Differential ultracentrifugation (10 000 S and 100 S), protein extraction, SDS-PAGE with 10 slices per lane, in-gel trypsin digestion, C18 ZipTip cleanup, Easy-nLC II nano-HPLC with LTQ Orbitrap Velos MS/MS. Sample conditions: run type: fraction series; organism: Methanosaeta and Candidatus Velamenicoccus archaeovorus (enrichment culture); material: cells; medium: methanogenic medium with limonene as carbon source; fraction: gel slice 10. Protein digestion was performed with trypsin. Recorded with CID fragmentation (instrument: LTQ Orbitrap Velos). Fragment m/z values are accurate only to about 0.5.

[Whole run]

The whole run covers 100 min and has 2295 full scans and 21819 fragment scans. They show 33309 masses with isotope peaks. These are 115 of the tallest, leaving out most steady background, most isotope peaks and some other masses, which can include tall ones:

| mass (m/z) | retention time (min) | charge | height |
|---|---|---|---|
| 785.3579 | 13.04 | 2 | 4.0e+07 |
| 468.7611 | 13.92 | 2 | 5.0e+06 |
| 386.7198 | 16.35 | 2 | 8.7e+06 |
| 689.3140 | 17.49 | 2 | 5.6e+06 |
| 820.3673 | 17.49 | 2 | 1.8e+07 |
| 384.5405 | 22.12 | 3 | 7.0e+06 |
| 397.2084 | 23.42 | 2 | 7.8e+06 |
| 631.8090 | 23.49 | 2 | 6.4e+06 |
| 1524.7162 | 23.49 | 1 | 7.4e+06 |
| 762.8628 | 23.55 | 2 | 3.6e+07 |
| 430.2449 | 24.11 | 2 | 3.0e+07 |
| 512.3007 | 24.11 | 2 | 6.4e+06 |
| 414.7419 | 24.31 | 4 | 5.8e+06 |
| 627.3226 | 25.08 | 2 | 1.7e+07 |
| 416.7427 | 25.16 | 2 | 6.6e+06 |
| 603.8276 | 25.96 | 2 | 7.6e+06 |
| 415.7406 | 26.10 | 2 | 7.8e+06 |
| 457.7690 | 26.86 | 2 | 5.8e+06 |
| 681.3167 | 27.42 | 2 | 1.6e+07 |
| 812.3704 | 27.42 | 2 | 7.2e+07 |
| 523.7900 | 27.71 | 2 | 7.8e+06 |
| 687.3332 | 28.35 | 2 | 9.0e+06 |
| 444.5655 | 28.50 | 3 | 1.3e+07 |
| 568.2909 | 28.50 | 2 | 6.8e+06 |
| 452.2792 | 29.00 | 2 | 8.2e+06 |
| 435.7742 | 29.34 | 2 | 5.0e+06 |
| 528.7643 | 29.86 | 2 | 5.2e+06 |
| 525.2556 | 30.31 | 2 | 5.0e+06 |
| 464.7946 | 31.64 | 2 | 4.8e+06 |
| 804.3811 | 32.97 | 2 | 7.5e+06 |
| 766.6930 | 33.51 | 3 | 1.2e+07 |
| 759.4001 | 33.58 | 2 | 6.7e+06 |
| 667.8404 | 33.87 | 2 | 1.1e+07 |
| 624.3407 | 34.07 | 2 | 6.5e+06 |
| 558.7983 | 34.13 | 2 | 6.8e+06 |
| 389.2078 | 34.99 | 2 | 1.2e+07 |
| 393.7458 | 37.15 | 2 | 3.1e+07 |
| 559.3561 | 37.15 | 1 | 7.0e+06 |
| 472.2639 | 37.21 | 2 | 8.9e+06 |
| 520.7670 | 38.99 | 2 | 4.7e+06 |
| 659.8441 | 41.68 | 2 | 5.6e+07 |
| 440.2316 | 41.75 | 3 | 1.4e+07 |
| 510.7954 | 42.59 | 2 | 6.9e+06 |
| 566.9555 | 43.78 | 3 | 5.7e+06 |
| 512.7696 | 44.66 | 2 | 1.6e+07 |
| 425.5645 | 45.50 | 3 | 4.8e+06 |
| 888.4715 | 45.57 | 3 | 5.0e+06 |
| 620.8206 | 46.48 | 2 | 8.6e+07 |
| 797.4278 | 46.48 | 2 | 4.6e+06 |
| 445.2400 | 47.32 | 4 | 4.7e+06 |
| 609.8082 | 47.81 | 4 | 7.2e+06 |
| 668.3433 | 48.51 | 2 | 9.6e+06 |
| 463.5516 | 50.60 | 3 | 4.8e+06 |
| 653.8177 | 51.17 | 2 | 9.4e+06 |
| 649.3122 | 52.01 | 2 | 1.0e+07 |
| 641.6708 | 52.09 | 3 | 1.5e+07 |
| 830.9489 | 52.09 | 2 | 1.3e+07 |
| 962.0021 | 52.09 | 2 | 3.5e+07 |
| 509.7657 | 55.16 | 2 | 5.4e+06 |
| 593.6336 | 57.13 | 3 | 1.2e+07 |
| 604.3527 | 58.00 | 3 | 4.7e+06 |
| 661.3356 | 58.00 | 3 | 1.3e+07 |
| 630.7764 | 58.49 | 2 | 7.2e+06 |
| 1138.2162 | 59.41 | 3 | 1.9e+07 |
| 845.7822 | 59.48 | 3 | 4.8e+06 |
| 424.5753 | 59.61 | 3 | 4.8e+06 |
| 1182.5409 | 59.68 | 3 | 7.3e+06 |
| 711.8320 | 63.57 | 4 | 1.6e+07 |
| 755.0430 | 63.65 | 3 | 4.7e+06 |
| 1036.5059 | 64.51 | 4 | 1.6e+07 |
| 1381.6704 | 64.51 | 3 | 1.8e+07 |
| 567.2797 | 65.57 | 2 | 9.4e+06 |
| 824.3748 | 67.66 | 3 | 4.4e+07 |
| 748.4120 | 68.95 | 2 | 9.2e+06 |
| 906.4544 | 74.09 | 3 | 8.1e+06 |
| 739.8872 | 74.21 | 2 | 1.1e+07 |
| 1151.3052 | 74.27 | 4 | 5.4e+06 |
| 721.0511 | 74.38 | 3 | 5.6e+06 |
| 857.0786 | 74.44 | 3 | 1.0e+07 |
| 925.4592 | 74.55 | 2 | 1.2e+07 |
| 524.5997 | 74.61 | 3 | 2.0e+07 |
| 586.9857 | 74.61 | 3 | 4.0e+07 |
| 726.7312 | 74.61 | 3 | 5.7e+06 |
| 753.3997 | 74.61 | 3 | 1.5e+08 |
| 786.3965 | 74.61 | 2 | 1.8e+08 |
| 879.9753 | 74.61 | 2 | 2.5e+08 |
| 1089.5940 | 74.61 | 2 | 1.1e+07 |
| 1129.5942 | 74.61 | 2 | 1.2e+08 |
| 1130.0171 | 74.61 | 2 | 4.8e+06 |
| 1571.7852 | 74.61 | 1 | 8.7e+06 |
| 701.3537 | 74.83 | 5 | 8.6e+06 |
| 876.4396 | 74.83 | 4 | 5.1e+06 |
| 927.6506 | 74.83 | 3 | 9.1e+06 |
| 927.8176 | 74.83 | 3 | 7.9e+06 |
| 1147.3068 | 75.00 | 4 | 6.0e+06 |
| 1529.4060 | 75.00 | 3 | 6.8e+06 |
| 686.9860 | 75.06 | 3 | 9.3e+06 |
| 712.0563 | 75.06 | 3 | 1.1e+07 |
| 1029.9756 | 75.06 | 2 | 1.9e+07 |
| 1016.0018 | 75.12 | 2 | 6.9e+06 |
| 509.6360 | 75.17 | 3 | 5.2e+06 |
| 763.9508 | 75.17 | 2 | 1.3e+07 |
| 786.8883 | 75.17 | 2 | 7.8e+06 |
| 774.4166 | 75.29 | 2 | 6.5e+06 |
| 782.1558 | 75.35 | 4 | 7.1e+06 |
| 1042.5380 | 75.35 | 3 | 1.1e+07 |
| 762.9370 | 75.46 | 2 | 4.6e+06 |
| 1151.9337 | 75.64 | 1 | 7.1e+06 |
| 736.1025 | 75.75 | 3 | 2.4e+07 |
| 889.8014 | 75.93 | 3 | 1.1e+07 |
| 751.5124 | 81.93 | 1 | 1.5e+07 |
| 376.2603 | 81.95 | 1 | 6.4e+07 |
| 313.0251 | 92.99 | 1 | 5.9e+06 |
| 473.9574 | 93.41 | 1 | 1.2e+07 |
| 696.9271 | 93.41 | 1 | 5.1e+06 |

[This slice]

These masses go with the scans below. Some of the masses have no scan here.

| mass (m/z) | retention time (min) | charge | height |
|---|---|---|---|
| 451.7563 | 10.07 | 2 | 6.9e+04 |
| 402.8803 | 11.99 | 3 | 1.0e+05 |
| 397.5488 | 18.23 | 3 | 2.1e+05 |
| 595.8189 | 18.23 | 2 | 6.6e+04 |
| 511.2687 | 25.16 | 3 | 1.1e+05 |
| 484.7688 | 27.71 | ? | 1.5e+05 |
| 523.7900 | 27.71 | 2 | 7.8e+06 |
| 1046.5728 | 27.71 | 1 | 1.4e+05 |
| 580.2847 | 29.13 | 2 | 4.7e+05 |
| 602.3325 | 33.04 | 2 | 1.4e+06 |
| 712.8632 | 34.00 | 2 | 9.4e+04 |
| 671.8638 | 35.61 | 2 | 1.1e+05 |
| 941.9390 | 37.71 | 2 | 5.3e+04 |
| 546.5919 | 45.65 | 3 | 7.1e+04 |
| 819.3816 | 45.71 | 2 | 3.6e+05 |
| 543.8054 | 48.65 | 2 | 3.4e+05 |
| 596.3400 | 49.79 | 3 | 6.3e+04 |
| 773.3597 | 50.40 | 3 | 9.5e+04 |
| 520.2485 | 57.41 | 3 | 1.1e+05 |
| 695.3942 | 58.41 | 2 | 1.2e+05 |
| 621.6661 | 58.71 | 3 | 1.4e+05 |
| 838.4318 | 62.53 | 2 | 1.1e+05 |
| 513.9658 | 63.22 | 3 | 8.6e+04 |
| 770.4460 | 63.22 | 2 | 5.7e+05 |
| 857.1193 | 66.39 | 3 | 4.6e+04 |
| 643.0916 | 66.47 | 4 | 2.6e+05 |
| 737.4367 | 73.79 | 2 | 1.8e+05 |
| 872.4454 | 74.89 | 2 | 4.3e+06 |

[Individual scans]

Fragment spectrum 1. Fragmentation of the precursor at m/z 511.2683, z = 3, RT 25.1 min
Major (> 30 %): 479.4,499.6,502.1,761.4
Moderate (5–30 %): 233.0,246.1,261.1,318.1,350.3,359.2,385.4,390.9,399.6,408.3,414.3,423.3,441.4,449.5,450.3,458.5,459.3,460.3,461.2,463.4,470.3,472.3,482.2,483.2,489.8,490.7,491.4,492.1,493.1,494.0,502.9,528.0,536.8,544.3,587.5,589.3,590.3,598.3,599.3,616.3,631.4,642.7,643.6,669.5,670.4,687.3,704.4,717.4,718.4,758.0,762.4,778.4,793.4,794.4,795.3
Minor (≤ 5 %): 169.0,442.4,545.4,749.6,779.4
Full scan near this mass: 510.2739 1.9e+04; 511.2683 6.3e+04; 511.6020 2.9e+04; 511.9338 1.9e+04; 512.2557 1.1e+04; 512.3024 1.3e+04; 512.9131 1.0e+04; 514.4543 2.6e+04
Putative peptide: QKDMIAQQETIAR 99%
Fragment annotation:
y2+ 246.1
y3+ 359.2
b7++ 408.3
y7-H2O++ 414.3
y7++ 423.3
y4+ 460.3
y4+ 13C 461.2
b8-H2O++ 463.4
b8++ 472.3
b9-H2O++ 528.0
b9++ 536.8
y5+ 589.3
y5+ 13C 590.3
b5-H2O+ 598.3
b5-NH3+ 599.3
b5+ 616.3
b6+ 687.3
y6+ 717.4
y6+ 13C 718.4

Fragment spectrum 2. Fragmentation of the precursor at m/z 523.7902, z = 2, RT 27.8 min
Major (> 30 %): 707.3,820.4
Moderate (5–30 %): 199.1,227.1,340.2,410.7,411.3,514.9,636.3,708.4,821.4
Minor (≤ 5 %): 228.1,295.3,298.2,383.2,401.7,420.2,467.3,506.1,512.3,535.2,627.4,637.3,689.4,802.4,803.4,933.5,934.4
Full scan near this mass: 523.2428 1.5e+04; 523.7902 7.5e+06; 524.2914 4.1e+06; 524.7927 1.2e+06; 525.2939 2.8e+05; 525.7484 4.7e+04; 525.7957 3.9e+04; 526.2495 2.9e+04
Putative peptide: ILIATDGSEK 99%
Fragment annotation:
a2+ 199.1
b2+ 227.1
b3+ 340.2
a4+ 383.2
y8-H2O++ 401.7
y8++ 410.7
b4+ 411.3
y4+ 420.2
b5+ 512.3
parent-H2O++ 514.9
y5+ 535.2
b6+ 627.4
y6+ 636.3
y6+ 13C 637.3
y7+ 707.3
y7+ 13C 708.4
y8-H2O+ 802.4
y8+ 820.4
y8+ 13C 821.4
y9+ 933.5
y9+ 13C 934.4

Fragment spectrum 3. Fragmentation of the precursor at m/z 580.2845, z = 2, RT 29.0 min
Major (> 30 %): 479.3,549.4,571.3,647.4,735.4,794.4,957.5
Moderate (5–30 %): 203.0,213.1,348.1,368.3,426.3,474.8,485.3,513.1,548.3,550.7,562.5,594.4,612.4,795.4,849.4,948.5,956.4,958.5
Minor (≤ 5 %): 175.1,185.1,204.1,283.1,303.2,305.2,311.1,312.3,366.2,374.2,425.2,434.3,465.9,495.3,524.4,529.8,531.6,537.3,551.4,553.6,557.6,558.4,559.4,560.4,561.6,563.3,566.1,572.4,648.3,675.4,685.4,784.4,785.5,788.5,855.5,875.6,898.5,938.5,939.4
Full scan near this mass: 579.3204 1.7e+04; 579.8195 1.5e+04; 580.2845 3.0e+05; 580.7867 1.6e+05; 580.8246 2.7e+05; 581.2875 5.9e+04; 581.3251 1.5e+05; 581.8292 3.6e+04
Putative peptide: TTYFVNETGK 99%
Fragment annotation:
a2+ 175.1
b2-H2O+ 185.1
b2+ 203.0
y3+ 305.2
b3-H2O+ 348.1
b3+ 366.2
y4+ 434.3
y8++ 479.3
a4+ 485.3
b4-H2O+ 495.3
b4+ 513.1
y5+ 548.3
parent-H2O++ 571.3
b5-H2O+ 594.4
b5+ 612.4
y6+ 647.4
y6+ 13C 648.3
y7+ 794.4
y7+ 13C 795.4
b7+ 855.5
b8+ 956.4
y8+ 957.5
y8+ 13C 958.5

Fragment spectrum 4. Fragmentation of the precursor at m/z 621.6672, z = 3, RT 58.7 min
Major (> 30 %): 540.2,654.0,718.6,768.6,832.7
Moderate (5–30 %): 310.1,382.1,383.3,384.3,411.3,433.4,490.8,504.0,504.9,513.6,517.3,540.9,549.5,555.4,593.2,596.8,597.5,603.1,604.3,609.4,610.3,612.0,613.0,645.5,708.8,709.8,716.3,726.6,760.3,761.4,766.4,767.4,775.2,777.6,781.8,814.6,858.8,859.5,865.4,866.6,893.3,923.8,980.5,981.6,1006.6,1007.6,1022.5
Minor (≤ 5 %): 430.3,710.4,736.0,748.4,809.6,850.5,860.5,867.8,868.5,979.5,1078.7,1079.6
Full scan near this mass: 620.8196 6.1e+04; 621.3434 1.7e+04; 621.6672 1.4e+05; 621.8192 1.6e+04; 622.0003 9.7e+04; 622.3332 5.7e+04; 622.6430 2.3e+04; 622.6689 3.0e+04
Putative peptide: QADLENLVNVSIKEYK 99%
Fragment annotation:
y2+ 310.1
b4-NH3+ 411.3
y8++ 490.8
y10++ 596.8
y11++ 654.0
y12++ 718.6
y6+ 767.4
b14-H2O++ 768.6
y13++ 775.2
b14++ 777.6
y14++ 832.7
b8-H2O+ 865.4
y7+ 866.6
y7+ 13C 867.8
b9-H2O+ 979.5
y8+ 980.5
y8+ 13C 981.6
y9+ 1079.6

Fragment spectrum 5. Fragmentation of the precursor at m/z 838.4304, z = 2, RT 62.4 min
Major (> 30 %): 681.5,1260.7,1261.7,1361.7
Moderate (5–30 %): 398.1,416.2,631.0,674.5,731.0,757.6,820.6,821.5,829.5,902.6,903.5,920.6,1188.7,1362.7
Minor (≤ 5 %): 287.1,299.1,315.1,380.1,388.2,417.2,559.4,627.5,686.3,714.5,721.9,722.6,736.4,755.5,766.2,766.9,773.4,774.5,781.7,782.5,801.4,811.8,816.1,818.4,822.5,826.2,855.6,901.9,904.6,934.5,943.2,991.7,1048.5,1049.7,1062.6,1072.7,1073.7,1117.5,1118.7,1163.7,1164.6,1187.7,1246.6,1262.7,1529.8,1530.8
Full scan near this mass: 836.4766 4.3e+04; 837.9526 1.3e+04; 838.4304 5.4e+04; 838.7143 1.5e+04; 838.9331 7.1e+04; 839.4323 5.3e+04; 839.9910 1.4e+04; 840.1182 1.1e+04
Putative peptide: GSAVTPDNLFDEGLIK 99%
Fragment annotation:
b4+ 315.1
a5+ 388.2
b5-H2O+ 398.1
b5+ 416.2
b5+ 13C 417.2
y5+ 559.4
y11++ 631.0
y6+ 674.5
y12++ 681.5
y13++ 731.0
y7+ 821.5
y7+ 13C 822.5
parent-H2O++ 829.5
b9+ 855.6
y8+ 934.5
y9+ 1048.5
b11+ 1117.5
b11+ 13C 1118.7
y10+ 1163.7
y10+ 13C 1164.6
b12+ 1246.6
y11+ 1260.7
y11+ 13C 1261.7
y12+ 1361.7
y12+ 13C 1362.7
b15+ 1529.8
b15+ 13C 1530.8

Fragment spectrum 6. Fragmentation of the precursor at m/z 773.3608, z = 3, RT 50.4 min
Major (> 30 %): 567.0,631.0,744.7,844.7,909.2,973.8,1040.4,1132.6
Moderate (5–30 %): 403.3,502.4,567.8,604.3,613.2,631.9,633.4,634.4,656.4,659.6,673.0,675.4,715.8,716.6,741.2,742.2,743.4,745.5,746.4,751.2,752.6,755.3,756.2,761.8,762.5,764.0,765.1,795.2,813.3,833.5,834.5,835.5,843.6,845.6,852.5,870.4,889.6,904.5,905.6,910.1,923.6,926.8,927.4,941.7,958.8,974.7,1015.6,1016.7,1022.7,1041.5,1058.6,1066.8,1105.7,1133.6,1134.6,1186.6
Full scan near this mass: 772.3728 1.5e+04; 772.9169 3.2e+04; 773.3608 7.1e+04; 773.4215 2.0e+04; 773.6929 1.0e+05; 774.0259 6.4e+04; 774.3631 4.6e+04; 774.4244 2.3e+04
Putative peptide: EGGEEEEAGGLKPMAAEMVEVR 99%
Fragment annotation:
y3+ 403.3
y4+ 502.4
y10++ 567.0
b6-H2O+ 613.2
y11++ 631.0
y5+ 633.4
y5+ 13C 634.4
y14++ 744.7
y6+ 762.5
b8-H2O+ 813.3
y7+ 833.5
b17++ 843.6
y16++ 844.7
b9-H2O+ 870.4
y8+ 904.5
y8+ 13C 905.6
y17++ or b18++ 909.2
b10-H2O+ 927.4
y18++ 973.8
b11-H2O+ 1040.4
b11-H2O+ 13C 1041.5
b11+ 1058.6
y20++ 1066.8
y10+ 1132.6
y10+ 13C 1133.6
b12+ 1186.6

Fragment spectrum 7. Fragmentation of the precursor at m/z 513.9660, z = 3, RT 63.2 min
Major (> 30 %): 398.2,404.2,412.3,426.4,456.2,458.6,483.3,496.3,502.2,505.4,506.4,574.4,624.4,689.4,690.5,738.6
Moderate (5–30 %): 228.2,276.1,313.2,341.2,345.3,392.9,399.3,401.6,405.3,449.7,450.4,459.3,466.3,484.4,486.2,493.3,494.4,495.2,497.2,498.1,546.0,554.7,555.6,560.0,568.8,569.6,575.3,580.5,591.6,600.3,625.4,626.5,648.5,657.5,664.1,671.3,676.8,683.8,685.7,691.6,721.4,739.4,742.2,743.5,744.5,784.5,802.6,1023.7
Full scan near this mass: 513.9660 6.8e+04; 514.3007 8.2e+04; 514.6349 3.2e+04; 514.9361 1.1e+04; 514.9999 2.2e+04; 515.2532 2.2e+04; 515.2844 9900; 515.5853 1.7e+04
Putative peptide: LGGIAVLNLDGIQTR 99%
Fragment annotation:
b3+ 228.2
y2+ 276.1
b7++ or a4+ 313.2
b4+ 341.2
y6++ 345.3
y3+ 404.2
y3+ 13C 405.3
b5+ 412.3
b9++ 426.4
y8++ 458.6
b12-H2O++ 560.0
b12++ 568.8
y5+ 574.4
y5+ 13C 575.3
y11++ 600.3
b7+ 624.4
b7+ 13C 625.4
y13++ 685.7
y6+ 689.4
y6+ 13C 690.5
b8+ 738.6
b8+ 13C 739.4
y7+ 802.6
b11+ 1023.7

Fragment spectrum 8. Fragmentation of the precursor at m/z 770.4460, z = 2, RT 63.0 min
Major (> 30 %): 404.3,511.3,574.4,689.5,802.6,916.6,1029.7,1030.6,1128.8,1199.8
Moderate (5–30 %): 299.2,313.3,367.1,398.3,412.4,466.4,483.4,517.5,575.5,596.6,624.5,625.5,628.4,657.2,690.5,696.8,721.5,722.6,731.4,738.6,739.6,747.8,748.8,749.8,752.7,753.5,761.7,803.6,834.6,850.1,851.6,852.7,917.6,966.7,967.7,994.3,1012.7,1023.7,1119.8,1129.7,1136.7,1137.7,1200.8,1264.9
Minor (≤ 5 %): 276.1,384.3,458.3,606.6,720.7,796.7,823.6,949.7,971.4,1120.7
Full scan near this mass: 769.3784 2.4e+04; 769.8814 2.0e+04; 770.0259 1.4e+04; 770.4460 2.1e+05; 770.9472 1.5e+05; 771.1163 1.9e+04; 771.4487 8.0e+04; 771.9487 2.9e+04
Same neutral mass as scan 7, at another charge and at about the same time. The peaks in common include that scan's b7+, b8+, b11+, y2+, y3+, y5+, y6+ and y7+.
Putative peptide: LGGIAVLNLDGIQTR 99%
Fragment annotation:
y2+ 276.1
a4+ 313.3
a5+ 384.3
y3+ 404.3
b5+ 412.4
a6+ 483.4
b6+ 511.3
y4+ 517.5
y5+ 574.4
y5+ 13C 575.5
b7-H2O+ 606.6
b7+ 624.5
b7+ 13C 625.5
y12++ 657.2
y6+ 689.5
y6+ 13C 690.5
b8-H2O+ 720.7
b8-NH3+ 721.5
b8-NH3+ 13C 722.6
b8+ 738.6
b8+ 13C 739.6
parent-H2O++ 761.7
y7+ 802.6
y7+ 13C 803.6
a9+ 823.6
b9-NH3+ 834.6
b9+ 851.6
b9+ 13C 852.7
y8+ 916.6
y8+ 13C 917.6
b10-NH3+ 949.7
b10+ 966.7
b10+ 13C 967.7
b11+ 1023.7
y9+ 1029.7
y9+ 13C 1030.6
b12-NH3+ 1119.8
b12-NH3+ 13C 1120.7
y10+ 1128.8
y10+ 13C 1129.7
b12+ 1136.7
b12+ 13C 1137.7
y11+ 1199.8
y11+ 13C 1200.8
b13+ 1264.9

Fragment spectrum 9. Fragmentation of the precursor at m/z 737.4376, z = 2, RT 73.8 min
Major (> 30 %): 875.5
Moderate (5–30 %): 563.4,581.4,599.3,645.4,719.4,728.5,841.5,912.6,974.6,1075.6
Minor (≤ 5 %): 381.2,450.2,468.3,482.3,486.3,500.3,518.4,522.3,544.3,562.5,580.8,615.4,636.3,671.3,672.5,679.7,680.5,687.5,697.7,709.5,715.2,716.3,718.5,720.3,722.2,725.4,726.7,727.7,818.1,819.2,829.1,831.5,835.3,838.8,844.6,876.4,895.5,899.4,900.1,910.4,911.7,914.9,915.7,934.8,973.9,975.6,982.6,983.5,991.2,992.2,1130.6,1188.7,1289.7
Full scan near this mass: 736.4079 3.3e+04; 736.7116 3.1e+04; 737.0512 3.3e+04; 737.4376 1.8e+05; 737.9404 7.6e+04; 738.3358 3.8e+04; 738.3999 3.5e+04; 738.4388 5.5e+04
Putative peptide: AITITVPFLSAVGGK 90%
Fragment annotation:
b4-H2O+ 381.2
b5-H2O+ 482.3
y6+ 518.4
b6-H2O+ 581.4
b6+ 599.3
y13++ 645.4
parent-H2O++ 728.5
y9+ 875.5
y9+ 13C 876.4
y10+ 974.6
y10+ 13C 975.6
y11+ 1075.6
y12+ 1188.7

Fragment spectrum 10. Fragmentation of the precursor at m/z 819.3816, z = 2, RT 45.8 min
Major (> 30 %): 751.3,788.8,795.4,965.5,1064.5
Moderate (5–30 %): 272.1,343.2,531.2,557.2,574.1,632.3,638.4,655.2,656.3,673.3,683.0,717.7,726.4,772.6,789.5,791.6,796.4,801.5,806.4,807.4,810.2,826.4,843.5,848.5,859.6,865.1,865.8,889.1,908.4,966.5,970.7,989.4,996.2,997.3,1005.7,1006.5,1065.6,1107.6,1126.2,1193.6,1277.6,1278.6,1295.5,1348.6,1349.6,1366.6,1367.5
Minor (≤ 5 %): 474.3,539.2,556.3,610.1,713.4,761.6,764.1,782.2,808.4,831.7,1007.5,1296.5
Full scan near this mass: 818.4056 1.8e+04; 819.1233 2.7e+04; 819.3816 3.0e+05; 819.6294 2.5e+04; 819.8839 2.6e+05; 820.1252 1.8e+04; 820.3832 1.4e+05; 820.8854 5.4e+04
Putative peptide: DASGNEVGIYTGMAPR 99%
Fragment annotation:
y2+ 272.1
y3+ 343.2
y4+ 474.3
y5+ 531.2
b6-H2O+ 556.3
b6-NH3+ 557.2
b6+ 574.1
y6+ 632.3
b7-H2O+ 655.2
b7-NH3+ 656.3
b7+ 673.3
y13++ 683.0
b8-NH3+ 713.4
y14++ 726.4
y7+ 795.4
y7+ 13C 796.4
parent-H2O++ 810.2
b9-NH3+ 826.4
b9+ 843.5
y8+ 908.4
y9+ 965.5
y9+ 13C 966.5
b10-NH3+ 989.4
b10+ 1006.5
b10+ 13C 1007.5
y10+ 1064.5
y10+ 13C 1065.6
b11+ 1107.6
y11+ 1193.6
b13-H2O+ 1277.6
b13+ 1295.5
b13+ 13C 1296.5
b14-H2O+ 1348.6
b14+ 1366.6
b14+ 13C 1367.5

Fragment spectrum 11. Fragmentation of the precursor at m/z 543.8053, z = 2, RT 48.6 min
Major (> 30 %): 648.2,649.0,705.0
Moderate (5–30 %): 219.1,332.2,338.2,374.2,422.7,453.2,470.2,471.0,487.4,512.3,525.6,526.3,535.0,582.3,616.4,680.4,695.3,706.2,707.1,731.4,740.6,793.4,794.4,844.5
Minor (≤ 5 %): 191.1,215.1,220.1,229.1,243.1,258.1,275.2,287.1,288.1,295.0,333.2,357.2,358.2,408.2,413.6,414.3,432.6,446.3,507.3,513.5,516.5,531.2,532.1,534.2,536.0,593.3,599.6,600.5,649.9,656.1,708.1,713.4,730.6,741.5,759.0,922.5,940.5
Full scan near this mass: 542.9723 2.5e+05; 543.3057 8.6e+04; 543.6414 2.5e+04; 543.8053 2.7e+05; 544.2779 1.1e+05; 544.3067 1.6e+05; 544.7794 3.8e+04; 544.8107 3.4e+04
Putative peptide: EILDEIVQK 99%
Fragment annotation:
a2+ 215.1
b2+ 243.1
y2+ 275.2
b3-H2O+ 338.2
y3+ 374.2
y7++ 422.7
b4-H2O+ 453.2
y4-NH3+ or y8-H2O++ 470.2
y4+ 487.4
parent-H2O++ 535.0
b5-H2O+ 582.3
y5+ 616.4
b6-H2O+ 695.3
y6+ 731.4
b7-H2O+ 794.4
y7+ 844.5
b8-H2O+ 922.5
b8+ 940.5

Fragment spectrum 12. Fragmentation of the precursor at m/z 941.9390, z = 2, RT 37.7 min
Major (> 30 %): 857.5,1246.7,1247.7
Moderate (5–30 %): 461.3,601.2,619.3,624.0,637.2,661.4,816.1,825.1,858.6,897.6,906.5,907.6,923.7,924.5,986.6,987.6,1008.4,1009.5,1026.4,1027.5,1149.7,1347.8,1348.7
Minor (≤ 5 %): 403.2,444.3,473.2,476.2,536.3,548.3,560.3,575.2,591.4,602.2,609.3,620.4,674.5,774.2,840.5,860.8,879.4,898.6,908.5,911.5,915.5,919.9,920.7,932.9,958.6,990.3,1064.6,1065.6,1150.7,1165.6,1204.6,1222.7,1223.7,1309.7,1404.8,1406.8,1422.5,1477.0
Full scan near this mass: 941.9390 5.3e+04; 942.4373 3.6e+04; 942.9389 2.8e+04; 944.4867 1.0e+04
Putative peptide: no confident match

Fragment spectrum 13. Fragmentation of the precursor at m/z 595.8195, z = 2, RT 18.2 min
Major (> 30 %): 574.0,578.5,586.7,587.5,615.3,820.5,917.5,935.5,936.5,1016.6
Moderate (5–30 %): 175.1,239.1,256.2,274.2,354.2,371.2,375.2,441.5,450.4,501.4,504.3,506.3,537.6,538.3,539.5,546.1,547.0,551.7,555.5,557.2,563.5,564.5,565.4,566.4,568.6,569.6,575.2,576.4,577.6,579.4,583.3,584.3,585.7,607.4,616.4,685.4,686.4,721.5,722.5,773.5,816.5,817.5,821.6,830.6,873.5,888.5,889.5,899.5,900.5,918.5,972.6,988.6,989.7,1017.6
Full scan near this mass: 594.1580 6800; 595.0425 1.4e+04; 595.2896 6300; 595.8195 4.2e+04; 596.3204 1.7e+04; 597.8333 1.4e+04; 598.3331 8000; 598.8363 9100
Putative peptide: VRDVNTMTVR 99%
Fragment annotation:
y1+ 175.1
b2-NH3+ 239.1
b2+ 256.2
y2+ 274.2
b3-NH3+ 354.2
b3+ 371.2
y3+ 375.2
y4+ 506.3
b5+ 584.3
parent-H2O++ 586.7
y5+ 607.4
b6+ 685.4
y6+ 721.5
y6+ 13C 722.5
b7+ 816.5
b7+ 13C 817.5
y7+ 820.5
y7+ 13C 821.6
a8+ 889.5
b8-H2O+ 899.5
b8+ 917.5
y8+ 935.5
y8+ 13C 936.5
a9+ 988.6
b9+ 1016.6
b9+ 13C 1017.6

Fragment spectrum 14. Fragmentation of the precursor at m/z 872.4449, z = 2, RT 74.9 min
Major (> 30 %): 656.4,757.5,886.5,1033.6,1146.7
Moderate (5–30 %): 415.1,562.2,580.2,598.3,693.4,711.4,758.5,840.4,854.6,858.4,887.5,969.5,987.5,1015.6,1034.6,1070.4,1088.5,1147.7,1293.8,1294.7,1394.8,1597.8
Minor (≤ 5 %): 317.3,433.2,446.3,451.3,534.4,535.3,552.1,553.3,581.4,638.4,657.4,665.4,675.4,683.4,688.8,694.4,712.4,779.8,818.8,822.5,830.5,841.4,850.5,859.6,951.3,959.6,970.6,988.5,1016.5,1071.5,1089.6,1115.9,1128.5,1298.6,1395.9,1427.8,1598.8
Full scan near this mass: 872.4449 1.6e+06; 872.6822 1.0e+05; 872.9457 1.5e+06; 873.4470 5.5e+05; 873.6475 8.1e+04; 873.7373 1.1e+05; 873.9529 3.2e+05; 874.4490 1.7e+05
Putative peptide: EGYTFLFETPLEGLK 99%
Fragment annotation:
y3+ 317.3
b4-H2O+ 433.2
y4+ 446.3
b4+ 451.3
b5-H2O+ 580.2
b5-H2O+ 13C 581.4
b5+ 598.3
y6-H2O+ 638.4
y6+ 656.4
y6+ 13C 657.4
a6+ 683.4
b6-H2O+ 693.4
b6+ 711.4
b6+ 13C 712.4
y7+ 757.5
y7+ 13C 758.5
a7+ 830.5
b7-H2O+ 840.4
b7-H2O+ 13C 841.4
b7+ 858.4
y8+ 886.5
y8+ 13C 887.5
b8-H2O+ 969.5
b8-H2O+ 13C 970.6
b8+ 987.5
b8+ 13C 988.5
y9-H2O+ 1015.6
y9+ 1033.6
y9+ 13C 1034.6
b9-H2O+ 1070.4
b9-H2O+ 13C 1071.5
b9+ 1088.5
b9+ 13C 1089.6
y10+ 1146.7
y10+ 13C 1147.7
y11+ 1293.8
y11+ 13C 1294.7
b11+ 1298.6
y12+ 1394.8
y12+ 13C 1395.9
b12+ 1427.8

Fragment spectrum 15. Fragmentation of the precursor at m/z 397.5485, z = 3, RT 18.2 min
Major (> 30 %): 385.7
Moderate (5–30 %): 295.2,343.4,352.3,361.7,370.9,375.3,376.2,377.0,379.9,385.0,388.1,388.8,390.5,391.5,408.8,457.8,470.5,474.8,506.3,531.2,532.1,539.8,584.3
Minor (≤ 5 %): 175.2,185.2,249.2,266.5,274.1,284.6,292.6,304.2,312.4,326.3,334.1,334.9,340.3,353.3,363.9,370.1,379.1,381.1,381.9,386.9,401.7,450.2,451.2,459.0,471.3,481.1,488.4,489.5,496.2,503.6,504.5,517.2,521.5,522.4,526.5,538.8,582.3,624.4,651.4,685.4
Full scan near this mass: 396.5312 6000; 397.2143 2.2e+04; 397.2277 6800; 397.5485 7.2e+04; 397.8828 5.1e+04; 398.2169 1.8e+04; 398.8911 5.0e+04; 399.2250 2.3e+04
The same neutral mass as scan 13, in a different charge state and at about the same time. Recurring here: scan 13's b5+, b6+, y1+, y3+ and y4+.
Putative peptide: VRDVNTMTVR 99%
Fragment annotation:
y1+ 175.2
y5++ 304.2
y3+ 375.3
parent-H2O+++ 391.5
y4+ 506.3
b5+ 584.3
b6+ 685.4

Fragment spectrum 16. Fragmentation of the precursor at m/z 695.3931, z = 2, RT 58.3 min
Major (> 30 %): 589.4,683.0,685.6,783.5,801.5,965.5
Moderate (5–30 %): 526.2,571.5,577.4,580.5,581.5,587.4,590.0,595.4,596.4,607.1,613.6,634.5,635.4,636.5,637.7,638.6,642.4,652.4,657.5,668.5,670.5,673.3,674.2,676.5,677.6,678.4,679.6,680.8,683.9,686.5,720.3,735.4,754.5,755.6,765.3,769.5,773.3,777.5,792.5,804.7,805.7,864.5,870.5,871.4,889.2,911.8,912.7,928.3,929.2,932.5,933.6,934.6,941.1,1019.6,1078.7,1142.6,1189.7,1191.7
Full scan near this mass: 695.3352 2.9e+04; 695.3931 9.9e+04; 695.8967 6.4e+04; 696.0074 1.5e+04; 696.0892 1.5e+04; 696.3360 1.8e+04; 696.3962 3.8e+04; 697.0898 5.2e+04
Putative peptide: VVLLTSGMPPFTK 99%
Fragment annotation:
y5-H2O+ 571.5
y5+ 589.4
b6-H2O+ 595.4
b6+ 613.6
a7+ 642.4
b7-H2O+ 652.4
b7+ 670.5
y6+ 720.3
y7+ 777.5
b8-H2O+ 783.5
b8+ 801.5
y8+ 864.5
y9+ 965.5
y10+ 1078.7
b11+ 1142.6
y11+ 1191.7

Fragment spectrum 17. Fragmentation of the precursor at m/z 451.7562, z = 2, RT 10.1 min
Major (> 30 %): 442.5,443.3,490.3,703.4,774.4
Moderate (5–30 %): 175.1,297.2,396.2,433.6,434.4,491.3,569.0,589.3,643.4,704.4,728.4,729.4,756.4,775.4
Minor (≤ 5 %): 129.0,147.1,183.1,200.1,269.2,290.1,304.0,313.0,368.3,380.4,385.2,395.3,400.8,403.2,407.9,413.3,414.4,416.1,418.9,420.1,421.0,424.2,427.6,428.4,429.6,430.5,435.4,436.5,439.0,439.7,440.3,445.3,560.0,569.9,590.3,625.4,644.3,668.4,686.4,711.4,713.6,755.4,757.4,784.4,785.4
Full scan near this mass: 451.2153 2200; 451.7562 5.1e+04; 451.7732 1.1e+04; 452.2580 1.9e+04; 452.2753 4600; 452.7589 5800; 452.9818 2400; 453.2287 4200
Putative peptide: KANVSLDR 99%
Fragment annotation:
y1+ 175.1
b2-NH3+ 183.1
b2+ 200.1
y2+ 290.1
b3-NH3+ 297.2
b4-H2O+ 395.3
b4-NH3+ 396.2
y3+ 403.2
b4+ 413.3
parent-H2O++ 442.5
y4+ 490.3
y4+ 13C 491.3
y5+ 589.3
y5+ 13C 590.3
y6-NH3+ 686.4
y6+ 703.4
y6+ 13C 704.4
b7-NH3+ 711.4
b7+ 728.4
b7+ 13C 729.4
y7-H2O+ 756.4
y7+ 774.4
y7+ 13C 775.4

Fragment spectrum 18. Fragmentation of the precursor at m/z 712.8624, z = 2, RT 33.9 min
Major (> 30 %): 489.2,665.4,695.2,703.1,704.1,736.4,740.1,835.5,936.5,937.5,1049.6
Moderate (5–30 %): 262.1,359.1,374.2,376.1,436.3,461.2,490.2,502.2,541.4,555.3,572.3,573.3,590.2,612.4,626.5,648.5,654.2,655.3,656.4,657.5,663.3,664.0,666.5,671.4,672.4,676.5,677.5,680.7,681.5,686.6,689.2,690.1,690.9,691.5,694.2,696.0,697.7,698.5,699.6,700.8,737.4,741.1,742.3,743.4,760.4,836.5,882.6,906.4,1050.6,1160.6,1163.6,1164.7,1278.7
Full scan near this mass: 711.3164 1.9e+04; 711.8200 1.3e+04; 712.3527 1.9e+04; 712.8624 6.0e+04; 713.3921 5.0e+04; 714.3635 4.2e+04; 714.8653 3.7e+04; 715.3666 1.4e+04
Putative peptide: M(ox)NNLTVAYQGGIK 99%
Fragment annotation:
b2+ 262.1
b3-NH3+ 359.1
y4+ 374.2
b3+ 376.1
a4+ 461.2
b4+ 489.2
b4+ 13C 490.2
y5+ 502.2
b5-H2O+ 572.3
b5-NH3+ or y11-H2O++ 573.3
b5+ 590.2
y6+ 665.4
y6+ 13C 666.5
b6+ 689.2
b6+ 13C 690.1
y7+ 736.4
y7+ 13C 737.4
b7-H2O+ 742.3
b7-NH3+ 743.4
b7+ 760.4
y8+ 835.5
y8+ 13C 836.5
b8-NH3+ 906.4
y9+ 936.5
y9+ 13C 937.5
y10+ 1049.6
y10+ 13C 1050.6
y11+ 1163.6
y11+ 13C 1164.7
b12+ 1278.7

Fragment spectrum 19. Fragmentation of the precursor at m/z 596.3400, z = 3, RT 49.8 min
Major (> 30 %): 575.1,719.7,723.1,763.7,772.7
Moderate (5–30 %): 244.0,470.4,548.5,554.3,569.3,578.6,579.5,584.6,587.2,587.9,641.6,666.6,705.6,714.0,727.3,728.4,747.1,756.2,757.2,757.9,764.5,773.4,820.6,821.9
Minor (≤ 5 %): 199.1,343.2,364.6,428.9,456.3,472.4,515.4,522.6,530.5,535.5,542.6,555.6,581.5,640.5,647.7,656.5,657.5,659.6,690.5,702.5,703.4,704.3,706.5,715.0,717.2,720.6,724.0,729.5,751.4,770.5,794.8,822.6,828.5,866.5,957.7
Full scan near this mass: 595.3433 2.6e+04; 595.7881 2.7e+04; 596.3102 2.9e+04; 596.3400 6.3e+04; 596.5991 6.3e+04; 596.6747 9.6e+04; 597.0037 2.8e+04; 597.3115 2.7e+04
Putative peptide: SGVVIC(pam)LTSKPETILR 99%
Fragment annotation:
b3+ 244.0
b4+ 343.2
b5+ 456.3
y8++ 472.4
b10++ 530.5
y14+++ 548.5
y11++ 666.6
y12-H2O++ 714.0
y12++ 723.1
y6+ 728.4
y6+ 13C 729.5
y13-H2O++ 763.7
y13++ 772.7

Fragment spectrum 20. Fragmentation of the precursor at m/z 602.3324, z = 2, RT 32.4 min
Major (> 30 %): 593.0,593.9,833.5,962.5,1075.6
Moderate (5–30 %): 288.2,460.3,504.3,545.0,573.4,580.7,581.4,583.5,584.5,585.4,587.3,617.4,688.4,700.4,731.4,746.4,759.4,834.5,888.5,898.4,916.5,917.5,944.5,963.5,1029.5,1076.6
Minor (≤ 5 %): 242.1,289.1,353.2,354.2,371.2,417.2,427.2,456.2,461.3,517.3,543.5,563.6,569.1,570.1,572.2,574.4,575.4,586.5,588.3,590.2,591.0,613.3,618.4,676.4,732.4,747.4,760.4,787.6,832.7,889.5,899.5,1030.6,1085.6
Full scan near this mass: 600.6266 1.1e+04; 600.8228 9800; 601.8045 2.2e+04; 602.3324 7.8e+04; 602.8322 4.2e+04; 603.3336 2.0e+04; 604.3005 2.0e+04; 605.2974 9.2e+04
Putative peptide: KLESELSELR 99%
Fragment annotation:
b2+ 242.1
y2+ 288.2
b3-H2O+ 353.2
b3+ 371.2
y3+ 417.2
y4+ 504.3
b5+ 587.3
parent-H2O++ 593.0
y5+ 617.4
y5+ 13C 618.4
b6+ 700.4
y6+ 746.4
y6+ 13C 747.4
a7+ 759.4
b7+ 787.6
y7+ 833.5
y7+ 13C 834.5
a8+ 888.5
b8-H2O+ 898.4
b8+ 916.5
b8+ 13C 917.5
y8-H2O+ 944.5
y8+ 962.5
y8+ 13C 963.5
b9+ 1029.5
b9+ 13C 1030.6
y9+ 1075.6
y9+ 13C 1076.6

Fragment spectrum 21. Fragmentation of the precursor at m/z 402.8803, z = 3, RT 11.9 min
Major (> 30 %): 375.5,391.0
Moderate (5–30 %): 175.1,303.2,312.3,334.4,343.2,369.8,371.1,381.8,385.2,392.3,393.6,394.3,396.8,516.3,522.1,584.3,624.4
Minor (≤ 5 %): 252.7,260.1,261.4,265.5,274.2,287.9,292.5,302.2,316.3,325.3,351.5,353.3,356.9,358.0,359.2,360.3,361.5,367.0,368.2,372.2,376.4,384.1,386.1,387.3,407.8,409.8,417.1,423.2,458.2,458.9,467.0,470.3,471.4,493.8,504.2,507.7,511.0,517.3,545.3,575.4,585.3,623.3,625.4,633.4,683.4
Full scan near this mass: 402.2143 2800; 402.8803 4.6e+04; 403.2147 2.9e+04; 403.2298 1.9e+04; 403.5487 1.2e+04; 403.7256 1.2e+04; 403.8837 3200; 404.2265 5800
Relative to scan 13, the neutral mass is about 15.99 Da heavier. Shared peaks include scan 13's b3+, b5+, y1+, y2+ and y3+. Moved by the same mass: that scan's y4+ to 522.1.
Putative peptide: VRDVNTM(ox)TVR 99%
Fragment annotation:
y1+ 175.1
y2+ 274.2
y5-H2O++ 303.2
y5++ 312.3
b3+ 371.1
b3+ 13C 372.2
y3+ 375.5
y3+ 13C 376.4
b4+ 470.3
y4+ 522.1
b5+ 584.3
b5+ 13C 585.3

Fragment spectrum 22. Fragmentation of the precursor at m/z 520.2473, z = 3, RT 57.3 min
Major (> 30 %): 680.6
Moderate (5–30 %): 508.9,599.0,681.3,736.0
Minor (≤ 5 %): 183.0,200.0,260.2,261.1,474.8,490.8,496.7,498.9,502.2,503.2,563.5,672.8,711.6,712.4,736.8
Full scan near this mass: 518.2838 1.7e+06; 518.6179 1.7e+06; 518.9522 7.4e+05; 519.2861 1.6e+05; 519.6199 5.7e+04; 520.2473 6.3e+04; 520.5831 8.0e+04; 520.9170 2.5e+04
Putative peptide: AQYAEHFFEAFAK 90%
Fragment annotation:
b2+ 200.0
y12+++ 496.7
y10++ 599.0
y11++ 680.6

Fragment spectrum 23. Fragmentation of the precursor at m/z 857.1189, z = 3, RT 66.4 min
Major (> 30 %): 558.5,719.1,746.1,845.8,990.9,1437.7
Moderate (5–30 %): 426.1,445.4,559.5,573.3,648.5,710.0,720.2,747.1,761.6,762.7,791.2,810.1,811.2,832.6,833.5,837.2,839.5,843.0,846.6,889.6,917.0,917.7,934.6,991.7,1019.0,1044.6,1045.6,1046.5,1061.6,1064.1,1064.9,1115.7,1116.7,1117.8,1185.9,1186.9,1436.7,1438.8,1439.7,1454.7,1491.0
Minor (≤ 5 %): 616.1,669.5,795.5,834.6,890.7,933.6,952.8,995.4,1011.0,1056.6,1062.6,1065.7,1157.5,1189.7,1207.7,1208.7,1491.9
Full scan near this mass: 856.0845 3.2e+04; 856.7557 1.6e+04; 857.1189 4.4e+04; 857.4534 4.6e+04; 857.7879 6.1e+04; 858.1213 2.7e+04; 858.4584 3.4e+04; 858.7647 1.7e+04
Putative peptide: QAGGEFFLTKPYDPEKLNFVLR 99%
Fragment annotation:
y7++ 445.4
y9++ 558.5
b6-NH3+ 573.3
y10++ 616.1
y5+ 648.5
y17+++ 710.0
b13-H2O++ 719.1
y12++ 746.1
y6+ 761.6
y6+ 13C 762.7
y20+++ 791.2
y13++ 810.1
y7+ 889.6
y7+ 13C 890.7
y15++ 917.0
b9-H2O+ 933.6
b9-NH3+ 934.6
y16++ 990.9
b18++ or y8+ 1019.0
b10-H2O+ 1061.6
y17++ 1064.1
y9+ 1115.7
y9+ 13C 1116.7
y19++ 1157.5
y20++ 1185.9
b13-H2O+ 1436.7
b13+ 1454.7
y12+ 1491.0
y12+ 13C 1491.9

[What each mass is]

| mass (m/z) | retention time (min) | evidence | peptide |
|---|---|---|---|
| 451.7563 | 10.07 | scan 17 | KANVSLDR |
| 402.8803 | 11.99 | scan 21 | VRDVNTM(ox)TVR |
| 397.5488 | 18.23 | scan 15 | VRDVNTMTVR |
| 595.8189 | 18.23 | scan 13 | VRDVNTMTVR |
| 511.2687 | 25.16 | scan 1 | QKDMIAQQETIAR |
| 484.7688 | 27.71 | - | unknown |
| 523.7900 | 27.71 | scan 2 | ILIATDGSEK |
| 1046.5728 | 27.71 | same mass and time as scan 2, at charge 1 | ILIATDGSEK |
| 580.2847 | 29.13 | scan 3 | TTYFVNETGK |
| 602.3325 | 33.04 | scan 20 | KLESELSELR |
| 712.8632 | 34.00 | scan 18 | M(ox)NNLTVAYQGGIK |
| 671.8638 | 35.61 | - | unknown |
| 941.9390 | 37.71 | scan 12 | unknown |
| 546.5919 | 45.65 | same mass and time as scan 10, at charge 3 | DASGNEVGIYTGMAPR |
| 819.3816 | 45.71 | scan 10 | DASGNEVGIYTGMAPR |
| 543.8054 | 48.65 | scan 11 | EILDEIVQK |
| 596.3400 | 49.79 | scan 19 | SGVVIC(pam)LTSKPETILR |
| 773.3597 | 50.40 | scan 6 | EGGEEEEAGGLKPMAAEMVEVR |
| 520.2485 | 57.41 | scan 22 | AQYAEHFFEAFAK |
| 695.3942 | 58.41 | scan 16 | VVLLTSGMPPFTK |
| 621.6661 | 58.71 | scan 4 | QADLENLVNVSIKEYK |
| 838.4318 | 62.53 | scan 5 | GSAVTPDNLFDEGLIK |
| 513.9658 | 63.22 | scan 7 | LGGIAVLNLDGIQTR |
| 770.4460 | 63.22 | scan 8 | LGGIAVLNLDGIQTR |
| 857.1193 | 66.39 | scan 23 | QAGGEFFLTKPYDPEKLNFVLR |
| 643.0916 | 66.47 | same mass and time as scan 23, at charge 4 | QAGGEFFLTKPYDPEKLNFVLR |
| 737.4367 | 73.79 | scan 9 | AITITVPFLSAVGGK |
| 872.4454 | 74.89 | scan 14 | EGYTFLFETPLEGLK |